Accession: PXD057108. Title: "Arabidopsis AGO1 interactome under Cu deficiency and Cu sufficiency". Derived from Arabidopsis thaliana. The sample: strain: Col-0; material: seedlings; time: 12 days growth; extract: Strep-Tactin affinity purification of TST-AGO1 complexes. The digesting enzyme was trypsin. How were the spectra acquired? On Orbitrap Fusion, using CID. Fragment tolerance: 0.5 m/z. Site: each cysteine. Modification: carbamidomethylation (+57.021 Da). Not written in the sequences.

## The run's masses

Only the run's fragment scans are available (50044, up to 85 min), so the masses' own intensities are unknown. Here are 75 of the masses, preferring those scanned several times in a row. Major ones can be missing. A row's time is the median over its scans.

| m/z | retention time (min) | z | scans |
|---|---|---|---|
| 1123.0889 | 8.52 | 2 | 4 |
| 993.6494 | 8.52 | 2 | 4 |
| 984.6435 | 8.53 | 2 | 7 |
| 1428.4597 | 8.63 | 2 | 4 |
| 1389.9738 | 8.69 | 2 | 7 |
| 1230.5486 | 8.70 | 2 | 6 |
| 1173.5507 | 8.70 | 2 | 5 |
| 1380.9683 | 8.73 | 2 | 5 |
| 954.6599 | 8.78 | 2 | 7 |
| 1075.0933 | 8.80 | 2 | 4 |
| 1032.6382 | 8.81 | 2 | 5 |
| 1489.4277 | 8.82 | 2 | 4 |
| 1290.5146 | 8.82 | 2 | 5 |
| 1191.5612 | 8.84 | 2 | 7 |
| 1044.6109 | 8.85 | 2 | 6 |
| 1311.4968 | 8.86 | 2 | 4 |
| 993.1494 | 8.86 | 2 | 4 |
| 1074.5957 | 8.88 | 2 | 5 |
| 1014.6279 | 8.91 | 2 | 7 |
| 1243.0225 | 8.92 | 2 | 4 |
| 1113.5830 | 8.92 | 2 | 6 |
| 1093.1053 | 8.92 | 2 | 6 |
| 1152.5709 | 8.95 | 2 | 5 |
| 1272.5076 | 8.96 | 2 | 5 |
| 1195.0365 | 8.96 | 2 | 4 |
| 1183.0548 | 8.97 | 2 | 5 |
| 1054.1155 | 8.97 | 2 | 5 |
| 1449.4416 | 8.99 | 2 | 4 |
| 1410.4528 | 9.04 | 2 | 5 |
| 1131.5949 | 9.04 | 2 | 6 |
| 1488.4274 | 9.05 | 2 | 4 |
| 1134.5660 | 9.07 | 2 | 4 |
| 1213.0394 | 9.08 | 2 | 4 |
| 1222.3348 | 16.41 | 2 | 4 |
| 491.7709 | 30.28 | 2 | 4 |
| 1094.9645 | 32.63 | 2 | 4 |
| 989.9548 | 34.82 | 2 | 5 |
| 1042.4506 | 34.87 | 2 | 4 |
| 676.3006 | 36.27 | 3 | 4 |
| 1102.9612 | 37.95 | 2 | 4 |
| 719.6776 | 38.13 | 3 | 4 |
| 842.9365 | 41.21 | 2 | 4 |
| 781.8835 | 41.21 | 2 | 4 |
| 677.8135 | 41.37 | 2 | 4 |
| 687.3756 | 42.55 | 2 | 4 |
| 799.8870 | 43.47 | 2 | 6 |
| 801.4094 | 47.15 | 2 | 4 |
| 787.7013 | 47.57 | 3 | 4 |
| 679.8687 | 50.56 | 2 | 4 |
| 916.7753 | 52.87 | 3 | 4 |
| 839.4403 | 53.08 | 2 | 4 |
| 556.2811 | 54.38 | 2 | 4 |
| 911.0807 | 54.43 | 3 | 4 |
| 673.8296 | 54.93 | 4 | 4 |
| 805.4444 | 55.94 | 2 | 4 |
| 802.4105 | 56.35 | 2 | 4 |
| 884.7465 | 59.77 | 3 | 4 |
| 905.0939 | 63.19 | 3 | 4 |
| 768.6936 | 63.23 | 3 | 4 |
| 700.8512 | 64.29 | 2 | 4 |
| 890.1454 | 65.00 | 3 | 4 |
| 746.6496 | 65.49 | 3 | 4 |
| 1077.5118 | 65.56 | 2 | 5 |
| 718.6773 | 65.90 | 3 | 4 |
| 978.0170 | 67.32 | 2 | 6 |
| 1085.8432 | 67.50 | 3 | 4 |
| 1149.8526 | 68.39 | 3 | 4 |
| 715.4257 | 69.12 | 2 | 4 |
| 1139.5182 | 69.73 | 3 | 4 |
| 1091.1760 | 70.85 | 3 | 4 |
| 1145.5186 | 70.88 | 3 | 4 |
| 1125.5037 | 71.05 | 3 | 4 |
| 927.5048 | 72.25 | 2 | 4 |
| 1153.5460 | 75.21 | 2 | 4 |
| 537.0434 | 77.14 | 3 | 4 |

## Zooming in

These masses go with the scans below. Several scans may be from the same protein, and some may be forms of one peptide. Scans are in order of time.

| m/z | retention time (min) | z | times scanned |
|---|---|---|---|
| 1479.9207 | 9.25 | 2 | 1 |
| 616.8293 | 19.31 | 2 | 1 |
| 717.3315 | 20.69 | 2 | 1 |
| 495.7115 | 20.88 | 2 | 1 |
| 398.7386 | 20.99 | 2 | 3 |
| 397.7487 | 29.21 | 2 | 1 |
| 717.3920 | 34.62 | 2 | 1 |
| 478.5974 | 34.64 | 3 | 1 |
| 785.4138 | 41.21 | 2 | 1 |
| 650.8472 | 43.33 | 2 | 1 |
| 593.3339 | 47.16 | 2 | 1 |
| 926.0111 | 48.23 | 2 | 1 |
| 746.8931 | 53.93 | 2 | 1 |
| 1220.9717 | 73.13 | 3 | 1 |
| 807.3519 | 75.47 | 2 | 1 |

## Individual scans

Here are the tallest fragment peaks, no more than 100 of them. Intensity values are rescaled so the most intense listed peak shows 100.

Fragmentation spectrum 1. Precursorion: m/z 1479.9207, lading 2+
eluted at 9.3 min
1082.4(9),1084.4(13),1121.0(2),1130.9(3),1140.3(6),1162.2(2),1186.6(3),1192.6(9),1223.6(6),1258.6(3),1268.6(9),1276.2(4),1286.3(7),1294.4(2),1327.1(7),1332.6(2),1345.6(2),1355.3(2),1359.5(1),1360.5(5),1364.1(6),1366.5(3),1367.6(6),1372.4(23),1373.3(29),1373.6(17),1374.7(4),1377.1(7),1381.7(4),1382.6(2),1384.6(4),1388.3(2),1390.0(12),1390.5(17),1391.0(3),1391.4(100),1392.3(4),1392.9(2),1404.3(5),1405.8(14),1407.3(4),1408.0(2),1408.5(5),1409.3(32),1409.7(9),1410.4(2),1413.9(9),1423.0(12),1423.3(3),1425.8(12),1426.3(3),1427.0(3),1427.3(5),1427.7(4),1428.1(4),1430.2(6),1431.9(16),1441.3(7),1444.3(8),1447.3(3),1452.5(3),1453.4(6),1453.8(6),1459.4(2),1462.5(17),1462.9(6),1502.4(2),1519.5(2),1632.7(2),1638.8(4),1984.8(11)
Fragment ions: no ion series assigned
Best match: not identified

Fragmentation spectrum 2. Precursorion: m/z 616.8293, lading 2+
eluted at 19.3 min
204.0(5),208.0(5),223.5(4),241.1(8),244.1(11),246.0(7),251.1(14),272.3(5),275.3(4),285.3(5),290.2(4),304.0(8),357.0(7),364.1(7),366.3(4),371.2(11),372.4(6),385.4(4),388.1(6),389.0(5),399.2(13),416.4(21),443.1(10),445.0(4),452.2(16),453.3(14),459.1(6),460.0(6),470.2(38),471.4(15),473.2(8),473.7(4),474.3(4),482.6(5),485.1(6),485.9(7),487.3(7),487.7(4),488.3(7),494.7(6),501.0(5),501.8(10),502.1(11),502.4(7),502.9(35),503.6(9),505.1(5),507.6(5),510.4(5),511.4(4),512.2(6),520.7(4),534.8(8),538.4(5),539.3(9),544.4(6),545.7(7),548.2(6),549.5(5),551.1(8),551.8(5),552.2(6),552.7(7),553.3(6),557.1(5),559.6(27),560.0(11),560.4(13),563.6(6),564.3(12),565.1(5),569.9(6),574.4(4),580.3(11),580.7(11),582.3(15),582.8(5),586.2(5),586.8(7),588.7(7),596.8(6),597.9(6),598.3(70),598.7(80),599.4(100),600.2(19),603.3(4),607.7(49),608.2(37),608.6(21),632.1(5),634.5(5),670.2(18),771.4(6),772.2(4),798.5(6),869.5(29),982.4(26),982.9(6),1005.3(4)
Fragment ions: 204.0 y2 +GK | 599.4 y6 | 670.2 y7 +A | 982.4 y10 +IAQ | 251.1 b2 +HL | 364.1 b3 +I | 771.4 b7 | 539.3 y11-18^2 | 607.7 parent-18^2 | 600.2 y6 isotope
Best match: HLIAQAHNGSGK
Estimated probability: 99%

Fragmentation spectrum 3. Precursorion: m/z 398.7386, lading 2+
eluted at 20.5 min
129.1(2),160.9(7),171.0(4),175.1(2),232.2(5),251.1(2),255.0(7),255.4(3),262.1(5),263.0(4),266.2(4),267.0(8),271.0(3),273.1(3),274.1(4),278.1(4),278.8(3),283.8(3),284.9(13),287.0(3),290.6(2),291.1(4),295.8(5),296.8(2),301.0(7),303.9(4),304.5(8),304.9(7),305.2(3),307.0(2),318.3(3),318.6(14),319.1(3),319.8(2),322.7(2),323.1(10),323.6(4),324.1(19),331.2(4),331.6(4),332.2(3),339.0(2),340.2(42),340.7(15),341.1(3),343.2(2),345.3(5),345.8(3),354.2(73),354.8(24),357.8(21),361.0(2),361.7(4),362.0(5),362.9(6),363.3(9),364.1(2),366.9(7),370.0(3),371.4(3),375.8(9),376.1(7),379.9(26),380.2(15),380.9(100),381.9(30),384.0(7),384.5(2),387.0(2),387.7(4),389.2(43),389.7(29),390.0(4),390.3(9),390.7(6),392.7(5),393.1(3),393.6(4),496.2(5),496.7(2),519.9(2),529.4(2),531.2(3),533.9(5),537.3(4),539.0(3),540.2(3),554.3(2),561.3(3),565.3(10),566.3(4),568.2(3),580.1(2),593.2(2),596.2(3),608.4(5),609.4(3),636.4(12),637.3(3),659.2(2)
Fragment ions: 232.2 y3 +AAA | 331.2 y4 +V | 266.2 b2 +HK | 565.3 b5 +TVV | 636.4 b6 +A | 354.2 b7^2 +A | 389.7 parent-18^2 | 566.3 b5 isotope | 637.3 b6 isotope
Best match: HKTVVAAA
Estimated probability: 99%

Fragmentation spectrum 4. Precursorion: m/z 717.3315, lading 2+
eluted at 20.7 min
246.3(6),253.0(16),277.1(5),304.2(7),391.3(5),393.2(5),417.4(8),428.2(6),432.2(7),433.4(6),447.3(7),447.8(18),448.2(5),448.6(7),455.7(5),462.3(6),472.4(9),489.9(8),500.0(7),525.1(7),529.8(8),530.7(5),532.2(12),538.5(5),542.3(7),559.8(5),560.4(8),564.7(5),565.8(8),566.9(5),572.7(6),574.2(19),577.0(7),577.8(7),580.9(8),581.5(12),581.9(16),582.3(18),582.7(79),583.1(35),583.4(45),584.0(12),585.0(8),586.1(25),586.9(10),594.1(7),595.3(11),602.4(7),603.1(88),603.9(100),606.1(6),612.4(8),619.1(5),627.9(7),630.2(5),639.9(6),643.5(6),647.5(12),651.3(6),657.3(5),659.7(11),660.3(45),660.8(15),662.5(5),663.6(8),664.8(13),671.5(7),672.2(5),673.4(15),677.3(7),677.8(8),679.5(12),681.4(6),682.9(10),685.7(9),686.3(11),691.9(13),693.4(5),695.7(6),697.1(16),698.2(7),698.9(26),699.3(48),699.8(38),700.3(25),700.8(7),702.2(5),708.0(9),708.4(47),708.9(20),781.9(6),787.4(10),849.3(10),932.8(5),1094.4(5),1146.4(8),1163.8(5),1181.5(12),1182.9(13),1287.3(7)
Fragment ions: 246.3 y2 +VK | 432.2 y4 +SV | 647.5 y6 +QS | 849.3 y8 +SD | 1094.4 y11 +SSA | 1181.5 y12 +S | 660.3 y13^2 +H | 253.0 b2 +DH | 672.2 b7 | 787.4 b8 +D | 708.4 parent-18^2
Best match: DHSSSASDQSSVVK
Estimated probability: 99%

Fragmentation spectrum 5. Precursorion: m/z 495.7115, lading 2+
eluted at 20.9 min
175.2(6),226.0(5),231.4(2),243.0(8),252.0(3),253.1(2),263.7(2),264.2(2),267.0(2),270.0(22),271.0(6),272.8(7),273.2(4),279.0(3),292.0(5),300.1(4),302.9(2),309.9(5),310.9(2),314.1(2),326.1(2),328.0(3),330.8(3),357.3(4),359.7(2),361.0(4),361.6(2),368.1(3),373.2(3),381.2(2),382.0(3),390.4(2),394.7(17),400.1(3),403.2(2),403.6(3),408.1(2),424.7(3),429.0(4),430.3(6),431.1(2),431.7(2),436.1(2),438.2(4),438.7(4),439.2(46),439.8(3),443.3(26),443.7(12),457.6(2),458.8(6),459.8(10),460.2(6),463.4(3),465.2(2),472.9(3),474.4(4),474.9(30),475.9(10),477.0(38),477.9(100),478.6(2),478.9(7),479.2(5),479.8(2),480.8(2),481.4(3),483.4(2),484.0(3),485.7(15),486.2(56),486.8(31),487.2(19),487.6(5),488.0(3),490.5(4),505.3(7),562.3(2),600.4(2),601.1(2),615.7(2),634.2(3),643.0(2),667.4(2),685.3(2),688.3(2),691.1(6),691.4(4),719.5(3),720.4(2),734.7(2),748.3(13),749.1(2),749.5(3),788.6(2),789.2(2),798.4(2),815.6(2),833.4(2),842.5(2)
Fragment ions: 175.2 y1 +R | 505.3 y4 +DSQ | 634.2 y5 +E | 748.3 y7 +GG | 439.2 y8^2 +E | 243.0 b2 +[Acetyl]-AE | 300.1 b3 +G | 357.3 b4 +G | 486.2 b5 +E | 373.2 y3-17 | 486.8 parent-18^2
Best match: [Acetyl]-AEGGEDSQR
Estimated probability: 99%

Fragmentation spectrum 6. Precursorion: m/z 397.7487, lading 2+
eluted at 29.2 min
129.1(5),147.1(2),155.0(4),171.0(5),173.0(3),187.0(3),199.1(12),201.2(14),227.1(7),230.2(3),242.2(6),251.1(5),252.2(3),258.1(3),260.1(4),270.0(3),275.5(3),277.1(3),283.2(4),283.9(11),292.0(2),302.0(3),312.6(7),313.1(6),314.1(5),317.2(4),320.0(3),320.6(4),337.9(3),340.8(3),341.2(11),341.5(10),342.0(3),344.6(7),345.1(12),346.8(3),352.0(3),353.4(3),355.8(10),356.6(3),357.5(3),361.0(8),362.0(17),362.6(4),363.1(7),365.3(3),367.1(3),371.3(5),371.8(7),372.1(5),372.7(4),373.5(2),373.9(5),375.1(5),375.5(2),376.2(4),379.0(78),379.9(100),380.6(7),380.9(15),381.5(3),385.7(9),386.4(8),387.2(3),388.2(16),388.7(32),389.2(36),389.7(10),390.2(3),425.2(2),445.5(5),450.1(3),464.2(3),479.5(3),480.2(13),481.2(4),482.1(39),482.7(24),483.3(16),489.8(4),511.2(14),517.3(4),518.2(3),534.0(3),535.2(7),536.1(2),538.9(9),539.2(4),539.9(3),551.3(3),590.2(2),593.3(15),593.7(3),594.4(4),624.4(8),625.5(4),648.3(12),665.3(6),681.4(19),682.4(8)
Fragment ions: 147.1 y1 +K | 260.1 y2 +L | 511.2 y4 +NH | 624.4 y5 +L | 681.4 y6 +G | 341.2 y6^2 | 171.0 b2 +LG | 535.2 b5 +LNH | 648.3 b6 +L | 517.3 b5-18 | 389.2 parent-18^2 | 536.1 b5 isotope | 625.5 y5 isotope | 682.4 y6 isotope
Best match: LGLNHLK
Estimated probability: 30%
Competing matches: none of these (70%)

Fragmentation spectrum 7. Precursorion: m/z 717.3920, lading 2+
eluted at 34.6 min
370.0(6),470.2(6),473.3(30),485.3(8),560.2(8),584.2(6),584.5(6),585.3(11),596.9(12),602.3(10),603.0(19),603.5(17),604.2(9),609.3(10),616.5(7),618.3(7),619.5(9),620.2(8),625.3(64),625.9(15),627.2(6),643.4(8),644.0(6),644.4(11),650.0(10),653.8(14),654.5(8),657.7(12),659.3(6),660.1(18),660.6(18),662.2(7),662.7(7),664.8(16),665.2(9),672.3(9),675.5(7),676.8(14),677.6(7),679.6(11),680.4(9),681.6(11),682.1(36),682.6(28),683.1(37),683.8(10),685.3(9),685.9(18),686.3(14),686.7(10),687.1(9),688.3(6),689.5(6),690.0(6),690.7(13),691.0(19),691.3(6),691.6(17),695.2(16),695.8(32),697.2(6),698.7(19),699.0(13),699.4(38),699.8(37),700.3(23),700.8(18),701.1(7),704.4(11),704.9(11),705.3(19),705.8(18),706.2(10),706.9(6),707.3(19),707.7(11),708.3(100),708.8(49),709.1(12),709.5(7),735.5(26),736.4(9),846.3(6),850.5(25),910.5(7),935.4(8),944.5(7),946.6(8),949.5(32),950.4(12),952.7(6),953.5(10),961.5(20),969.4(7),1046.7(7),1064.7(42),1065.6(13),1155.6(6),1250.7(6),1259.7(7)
Fragment ions: 473.3 y4 | 735.5 y6 +FD | 850.5 y7 +D | 949.5 y8 +V | 1064.7 y9 +D | 596.9 y10^2 +K | 625.3 y11^2 +G | 682.1 y12^2 +L | 485.3 b5 | 584.5 b6 +V | 699.4 b7 +D | 961.5 b9 +FD | 1259.7 b12 +KVA | 1046.7 y9-18 | 944.5 b9-17 | 708.3 parent-18^2 | 736.4 y6 isotope | 950.4 y8 isotope | 1065.6 y9 isotope
Best match: ALGKDVDFDKVAR
Estimated probability: 99%

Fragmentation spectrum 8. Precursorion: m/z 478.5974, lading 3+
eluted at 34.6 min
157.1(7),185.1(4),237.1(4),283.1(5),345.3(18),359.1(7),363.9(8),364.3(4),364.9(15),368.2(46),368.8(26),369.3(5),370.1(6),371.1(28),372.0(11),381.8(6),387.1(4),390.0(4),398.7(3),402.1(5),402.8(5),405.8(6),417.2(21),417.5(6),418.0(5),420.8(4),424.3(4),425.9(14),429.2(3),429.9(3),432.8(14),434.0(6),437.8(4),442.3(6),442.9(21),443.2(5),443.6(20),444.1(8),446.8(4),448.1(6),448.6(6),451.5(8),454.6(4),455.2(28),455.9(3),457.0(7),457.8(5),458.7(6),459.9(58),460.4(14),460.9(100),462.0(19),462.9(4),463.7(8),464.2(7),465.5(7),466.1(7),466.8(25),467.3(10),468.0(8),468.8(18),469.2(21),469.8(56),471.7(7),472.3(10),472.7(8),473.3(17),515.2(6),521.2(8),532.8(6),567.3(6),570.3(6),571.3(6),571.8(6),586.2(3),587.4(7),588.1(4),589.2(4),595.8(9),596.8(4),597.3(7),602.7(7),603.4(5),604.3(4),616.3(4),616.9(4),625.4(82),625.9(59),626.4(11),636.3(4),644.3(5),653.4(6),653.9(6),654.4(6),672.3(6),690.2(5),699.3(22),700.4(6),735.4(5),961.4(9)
Same neutral mass as scan 7, at another charge and at about the same time. The peaks in common include that scan's b7, b9, y4, y6 and y11^2.
Fragment ions: 345.3 y3 +VAR | 473.3 y4 +K | 735.4 y6 +FD | 368.2 y6^2 | 425.9 y7^2 +D | 625.4 y11^2 | 185.1 b2 +AL | 370.1 b4 +GK | 699.3 b7 +DVD | 961.4 b9 +FD | 467.3 b5-18 | 472.3 b9-18^2 | 455.2 y12^3 or y4-18 | 700.4 b7 isotope
Best match: ALGKDVDFDKVAR
Estimated probability: 99%

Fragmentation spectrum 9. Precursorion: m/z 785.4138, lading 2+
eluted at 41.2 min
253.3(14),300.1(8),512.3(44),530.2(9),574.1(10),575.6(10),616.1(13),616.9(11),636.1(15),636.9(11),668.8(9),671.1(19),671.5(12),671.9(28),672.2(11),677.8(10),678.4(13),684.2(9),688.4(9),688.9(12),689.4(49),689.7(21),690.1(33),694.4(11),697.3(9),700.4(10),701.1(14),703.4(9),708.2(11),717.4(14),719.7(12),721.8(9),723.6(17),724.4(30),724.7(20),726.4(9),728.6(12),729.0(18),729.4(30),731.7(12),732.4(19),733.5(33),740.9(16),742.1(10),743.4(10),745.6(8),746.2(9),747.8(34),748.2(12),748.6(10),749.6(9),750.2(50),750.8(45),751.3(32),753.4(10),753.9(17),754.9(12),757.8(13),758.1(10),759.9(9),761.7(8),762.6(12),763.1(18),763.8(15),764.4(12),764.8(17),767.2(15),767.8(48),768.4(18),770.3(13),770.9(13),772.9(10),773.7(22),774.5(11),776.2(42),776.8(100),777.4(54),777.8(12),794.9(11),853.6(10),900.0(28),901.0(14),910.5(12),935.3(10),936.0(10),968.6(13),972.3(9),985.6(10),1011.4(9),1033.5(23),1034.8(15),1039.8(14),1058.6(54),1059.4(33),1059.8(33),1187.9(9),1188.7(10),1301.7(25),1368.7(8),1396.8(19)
Fragment ions: 717.4 y7 | 1058.6 y10 +PLM | 729.0 y13^2 +RLE | 512.3 b4 | 853.6 b7 +PLM | 253.3 b2-17 | 694.4 a6 | 776.8 parent-18^2
Best match: IRLEPLMNGGGQER
Estimated probability: 90%

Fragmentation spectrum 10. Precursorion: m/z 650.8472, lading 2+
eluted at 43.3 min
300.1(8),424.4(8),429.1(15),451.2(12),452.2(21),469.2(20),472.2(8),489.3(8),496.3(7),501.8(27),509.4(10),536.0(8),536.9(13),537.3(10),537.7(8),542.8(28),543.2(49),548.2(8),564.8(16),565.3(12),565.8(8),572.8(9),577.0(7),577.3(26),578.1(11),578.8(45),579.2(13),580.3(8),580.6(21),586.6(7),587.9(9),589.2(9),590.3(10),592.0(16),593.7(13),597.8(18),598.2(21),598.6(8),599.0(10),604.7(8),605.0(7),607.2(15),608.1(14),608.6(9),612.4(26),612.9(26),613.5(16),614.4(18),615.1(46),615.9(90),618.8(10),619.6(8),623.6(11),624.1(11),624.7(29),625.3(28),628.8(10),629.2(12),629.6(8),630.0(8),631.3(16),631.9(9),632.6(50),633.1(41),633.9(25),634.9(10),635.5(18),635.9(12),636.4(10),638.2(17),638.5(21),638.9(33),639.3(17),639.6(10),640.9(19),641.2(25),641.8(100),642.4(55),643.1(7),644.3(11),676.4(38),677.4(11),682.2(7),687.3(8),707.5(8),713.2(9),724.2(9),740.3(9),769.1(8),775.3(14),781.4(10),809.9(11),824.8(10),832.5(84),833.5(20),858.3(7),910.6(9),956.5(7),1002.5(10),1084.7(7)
Fragment ions: 577.3 y5 | 676.4 y6 +V | 832.5 y8 +GV | 578.8 y11^2 +PNL | 469.2 b5 | 625.3 b7 +GV | 451.2 b5-18 | 452.2 b5-17 | 707.5 b8-17 | 641.8 parent-18^2 | 677.4 y6 isotope | 833.5 y8 isotope
Best match: SGPNLGVVSSEVR
Estimated probability: 99%

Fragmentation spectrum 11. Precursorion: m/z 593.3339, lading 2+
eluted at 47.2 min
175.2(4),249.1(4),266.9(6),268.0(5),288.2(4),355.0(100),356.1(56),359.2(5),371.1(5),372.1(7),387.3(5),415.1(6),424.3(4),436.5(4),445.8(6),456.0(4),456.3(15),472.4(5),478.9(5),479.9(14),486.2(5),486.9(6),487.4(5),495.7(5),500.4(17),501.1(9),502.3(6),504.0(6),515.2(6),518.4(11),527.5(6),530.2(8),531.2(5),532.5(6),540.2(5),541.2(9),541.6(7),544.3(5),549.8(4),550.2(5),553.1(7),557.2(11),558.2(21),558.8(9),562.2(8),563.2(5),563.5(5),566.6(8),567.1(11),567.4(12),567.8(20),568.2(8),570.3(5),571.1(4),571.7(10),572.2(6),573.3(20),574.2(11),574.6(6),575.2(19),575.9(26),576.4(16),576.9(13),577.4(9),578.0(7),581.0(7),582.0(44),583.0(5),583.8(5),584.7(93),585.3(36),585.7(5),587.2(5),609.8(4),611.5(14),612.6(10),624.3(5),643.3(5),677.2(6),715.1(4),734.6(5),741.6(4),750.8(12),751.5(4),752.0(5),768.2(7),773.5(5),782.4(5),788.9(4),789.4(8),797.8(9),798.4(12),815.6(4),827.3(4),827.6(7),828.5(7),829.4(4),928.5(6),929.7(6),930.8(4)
Fragment ions: 175.2 y1 +R | 387.3 y3 +LV | 486.2 y4 +V | 573.3 y5 +S | 501.1 y9^2 | 372.1 b5 | 500.4 b6 +Q | 782.4 b9-17 | 584.7 parent-18^2
Best match: GAGADQISVLVR
Estimated probability: 90%

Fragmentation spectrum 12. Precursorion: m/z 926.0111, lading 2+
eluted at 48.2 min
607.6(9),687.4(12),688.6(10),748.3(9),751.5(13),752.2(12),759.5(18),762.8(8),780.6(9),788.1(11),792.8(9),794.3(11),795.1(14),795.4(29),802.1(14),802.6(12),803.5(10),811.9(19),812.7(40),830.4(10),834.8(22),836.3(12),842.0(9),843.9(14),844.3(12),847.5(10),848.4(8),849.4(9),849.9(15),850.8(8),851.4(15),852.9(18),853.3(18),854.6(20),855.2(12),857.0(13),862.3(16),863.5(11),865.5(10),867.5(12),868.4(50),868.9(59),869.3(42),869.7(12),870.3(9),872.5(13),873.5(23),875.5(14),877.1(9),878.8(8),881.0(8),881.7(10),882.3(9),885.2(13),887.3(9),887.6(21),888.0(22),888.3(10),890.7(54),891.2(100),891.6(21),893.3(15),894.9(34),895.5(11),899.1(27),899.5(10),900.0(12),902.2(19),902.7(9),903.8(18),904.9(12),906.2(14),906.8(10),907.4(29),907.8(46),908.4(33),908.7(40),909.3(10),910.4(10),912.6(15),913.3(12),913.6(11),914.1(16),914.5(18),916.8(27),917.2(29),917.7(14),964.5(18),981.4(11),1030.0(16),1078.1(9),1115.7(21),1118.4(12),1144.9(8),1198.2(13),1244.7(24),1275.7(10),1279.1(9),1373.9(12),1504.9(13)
Fragment ions: 759.5 y7 | 887.6 y8 +K | 1115.7 y10 +ID | 1373.9 y12 +EE | 849.4 b7 | 964.5 b8 +D | 1504.9 b13 | 1244.7 y11 or b11-18 | 917.2 parent-18^2
Best match: FTTKEEIDKAVELTVK
Estimated probability: 90%

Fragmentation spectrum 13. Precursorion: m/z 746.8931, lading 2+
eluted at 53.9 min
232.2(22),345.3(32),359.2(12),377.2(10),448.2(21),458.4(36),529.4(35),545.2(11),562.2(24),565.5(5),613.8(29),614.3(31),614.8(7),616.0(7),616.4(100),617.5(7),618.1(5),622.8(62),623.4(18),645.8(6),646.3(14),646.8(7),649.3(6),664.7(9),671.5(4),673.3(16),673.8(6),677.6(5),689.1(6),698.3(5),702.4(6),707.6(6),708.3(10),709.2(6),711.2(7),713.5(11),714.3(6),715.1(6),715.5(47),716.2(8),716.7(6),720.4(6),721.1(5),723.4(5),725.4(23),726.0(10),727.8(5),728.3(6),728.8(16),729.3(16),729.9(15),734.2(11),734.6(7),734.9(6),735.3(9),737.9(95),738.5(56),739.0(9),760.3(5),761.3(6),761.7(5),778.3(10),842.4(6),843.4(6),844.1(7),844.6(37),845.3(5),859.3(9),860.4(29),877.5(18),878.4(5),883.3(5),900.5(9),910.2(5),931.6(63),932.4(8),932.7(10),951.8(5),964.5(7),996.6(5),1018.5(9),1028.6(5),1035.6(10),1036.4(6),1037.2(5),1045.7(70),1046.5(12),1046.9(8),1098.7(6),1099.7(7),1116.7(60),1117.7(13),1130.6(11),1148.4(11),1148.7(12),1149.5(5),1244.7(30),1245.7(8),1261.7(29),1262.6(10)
Fragment ions: 232.2 y2 +GR | 345.3 y3 +L | 458.4 y4 +L | 529.4 y5 +A | 616.4 y6 +S | 715.5 y7 +V | 844.6 y8 +E | 931.6 y9 +S | 1045.7 y10 +N | 1116.7 y11 +A | 1244.7 y12 +Q | 622.8 y12^2 | 377.2 b3 +FTQ | 448.2 b4 +A | 562.2 b5 +N | 649.3 b6 +S | 778.3 b7 +E | 877.5 b8 +V | 964.5 b9 +S | 1035.6 b10 +A | 1148.7 b11 +L | 1261.7 b12 +L | 1028.6 y10-17 | 1098.7 y11-18 | 1099.7 y11-17 | 359.2 b3-18 | 545.2 b5-17 | 761.3 b7-17 | 860.4 b8-17 | 1018.5 b10-17 | 1130.6 b11-18 | 737.9 parent-18^2 | 617.5 y6 isotope | 878.4 b8 isotope | 1046.5 y10 isotope | 1117.7 y11 isotope | 1245.7 y12 isotope | 1262.6 b12 isotope
Best match: FTQANSEVSALLGR
Estimated probability: 99%

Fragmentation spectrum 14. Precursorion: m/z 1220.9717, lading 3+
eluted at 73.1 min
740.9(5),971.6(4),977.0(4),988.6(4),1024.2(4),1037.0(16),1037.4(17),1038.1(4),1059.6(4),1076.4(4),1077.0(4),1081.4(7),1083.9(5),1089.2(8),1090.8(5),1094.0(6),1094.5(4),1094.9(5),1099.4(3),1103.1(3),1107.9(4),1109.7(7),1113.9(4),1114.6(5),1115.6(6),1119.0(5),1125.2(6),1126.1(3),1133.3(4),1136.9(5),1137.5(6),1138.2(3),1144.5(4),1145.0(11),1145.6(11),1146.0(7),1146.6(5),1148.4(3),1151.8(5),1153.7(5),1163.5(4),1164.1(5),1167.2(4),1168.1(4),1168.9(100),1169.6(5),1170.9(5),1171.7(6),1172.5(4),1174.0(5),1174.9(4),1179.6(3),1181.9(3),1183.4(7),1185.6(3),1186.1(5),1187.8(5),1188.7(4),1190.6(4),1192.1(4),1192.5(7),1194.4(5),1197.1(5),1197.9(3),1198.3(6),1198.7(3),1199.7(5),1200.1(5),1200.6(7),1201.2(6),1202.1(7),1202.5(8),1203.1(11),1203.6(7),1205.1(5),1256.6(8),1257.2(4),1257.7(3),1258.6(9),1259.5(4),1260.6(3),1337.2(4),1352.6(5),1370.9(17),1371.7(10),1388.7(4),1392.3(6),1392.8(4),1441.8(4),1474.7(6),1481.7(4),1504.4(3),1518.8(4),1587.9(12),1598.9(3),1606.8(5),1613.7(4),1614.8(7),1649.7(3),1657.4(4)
Fragment ions: 1059.6 y10 | 1370.9 y13 +PTL | 1037.4 y20^2 | 1474.7 b14 | 1587.9 b15 +I | 1145.6 b22^2 | 1089.2 y32-18^3
Best match: FTQANSEVSALLGRIPSAVGYQPTLASDLGALQER with an M+1 precursor
Estimated probability: 90%

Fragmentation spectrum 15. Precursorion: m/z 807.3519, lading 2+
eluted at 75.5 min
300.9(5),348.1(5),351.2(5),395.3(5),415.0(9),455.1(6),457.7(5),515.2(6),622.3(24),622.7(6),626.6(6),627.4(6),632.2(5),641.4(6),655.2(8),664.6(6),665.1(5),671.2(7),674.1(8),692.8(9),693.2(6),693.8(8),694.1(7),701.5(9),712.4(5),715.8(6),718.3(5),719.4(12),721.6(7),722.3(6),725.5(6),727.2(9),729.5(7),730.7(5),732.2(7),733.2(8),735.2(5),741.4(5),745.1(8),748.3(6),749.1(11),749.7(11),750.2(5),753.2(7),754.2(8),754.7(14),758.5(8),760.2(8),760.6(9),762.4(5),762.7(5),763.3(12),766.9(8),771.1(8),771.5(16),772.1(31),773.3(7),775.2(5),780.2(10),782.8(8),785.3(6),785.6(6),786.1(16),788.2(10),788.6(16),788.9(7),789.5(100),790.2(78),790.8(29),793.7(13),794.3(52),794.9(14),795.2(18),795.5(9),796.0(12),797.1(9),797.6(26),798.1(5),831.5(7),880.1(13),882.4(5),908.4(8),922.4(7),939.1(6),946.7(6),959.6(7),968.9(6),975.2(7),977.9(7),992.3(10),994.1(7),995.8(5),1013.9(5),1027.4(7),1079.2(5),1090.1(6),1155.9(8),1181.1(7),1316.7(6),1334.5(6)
Fragment ions: 622.3 y5 | 922.4 y7 +NW | 992.3 b7 | 348.1 b3-18 | 674.1 b5-18 | 788.2 b6-18 | 1334.5 b10-17
Best match: DSYYYNWPVYFP
Estimated probability: 60%
Competing matches: none of these (40%)

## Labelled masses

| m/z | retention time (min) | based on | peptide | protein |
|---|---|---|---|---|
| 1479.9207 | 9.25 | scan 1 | unknown | - |
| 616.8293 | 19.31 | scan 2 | HLIAQAHNGSGK | RH38 |
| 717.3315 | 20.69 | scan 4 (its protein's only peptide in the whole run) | DHSSSASDQSSVVK | KIN7K (rests on one peptide) |
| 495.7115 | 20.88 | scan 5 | [Acetyl]-AEGGEDSQR | AT3g02420/F16B3_5 (Q9M898) |
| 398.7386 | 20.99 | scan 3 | HKTVVAAA | TRX3 |
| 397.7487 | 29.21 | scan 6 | LGLNHLK (only a guess) | RH38, if the peptide is right |
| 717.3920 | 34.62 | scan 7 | ALGKDVDFDKVAR | FTSH1 |
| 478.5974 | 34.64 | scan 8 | ALGKDVDFDKVAR | FTSH1 |
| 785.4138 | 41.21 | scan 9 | IRLEPLMNGGGQER | NIFS1 |
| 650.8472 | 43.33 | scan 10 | SGPNLGVVSSEVR | MED18 |
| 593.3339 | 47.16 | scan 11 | GAGADQISVLVR | MED18 |
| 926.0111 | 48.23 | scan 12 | FTTKEEIDKAVELTVK | NIFS1 |
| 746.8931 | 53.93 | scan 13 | FTQANSEVSALLGR | At5g08670 (or a close relative) |
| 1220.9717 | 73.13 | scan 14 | FTQANSEVSALLGRIPSAVGYQPTLASDLGALQER with an M+1 precursor | At5g08670 (or a close relative) |
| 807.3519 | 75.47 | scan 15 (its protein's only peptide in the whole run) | DSYYYNWPVYFP (uncertain) | Actin T1-like protein (Q6IDB3), if the peptide is right (rests on one peptide) |

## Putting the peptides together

- Scans 9 and 12: 2 peptides of Cysteine desulfurase, mitochondrial (NIFS1, O49543). These scans cover residues 272-285 and 409-424 of its 453 residues.
- Scans 10 and 11: 2 peptides of Mediator of RNA polymerase II transcription subunit 18 (MED18, Q9SJZ6). These scans cover residues 43-55 and 78-89 of its 219 residues.
- Scans 13 and 14: 2 peptides of ATP synthase subunit beta-1, mitochondrial (At5g08670, P83483). These scans cover residues 338-372 of its 556 residues. Each could also come from a close relative.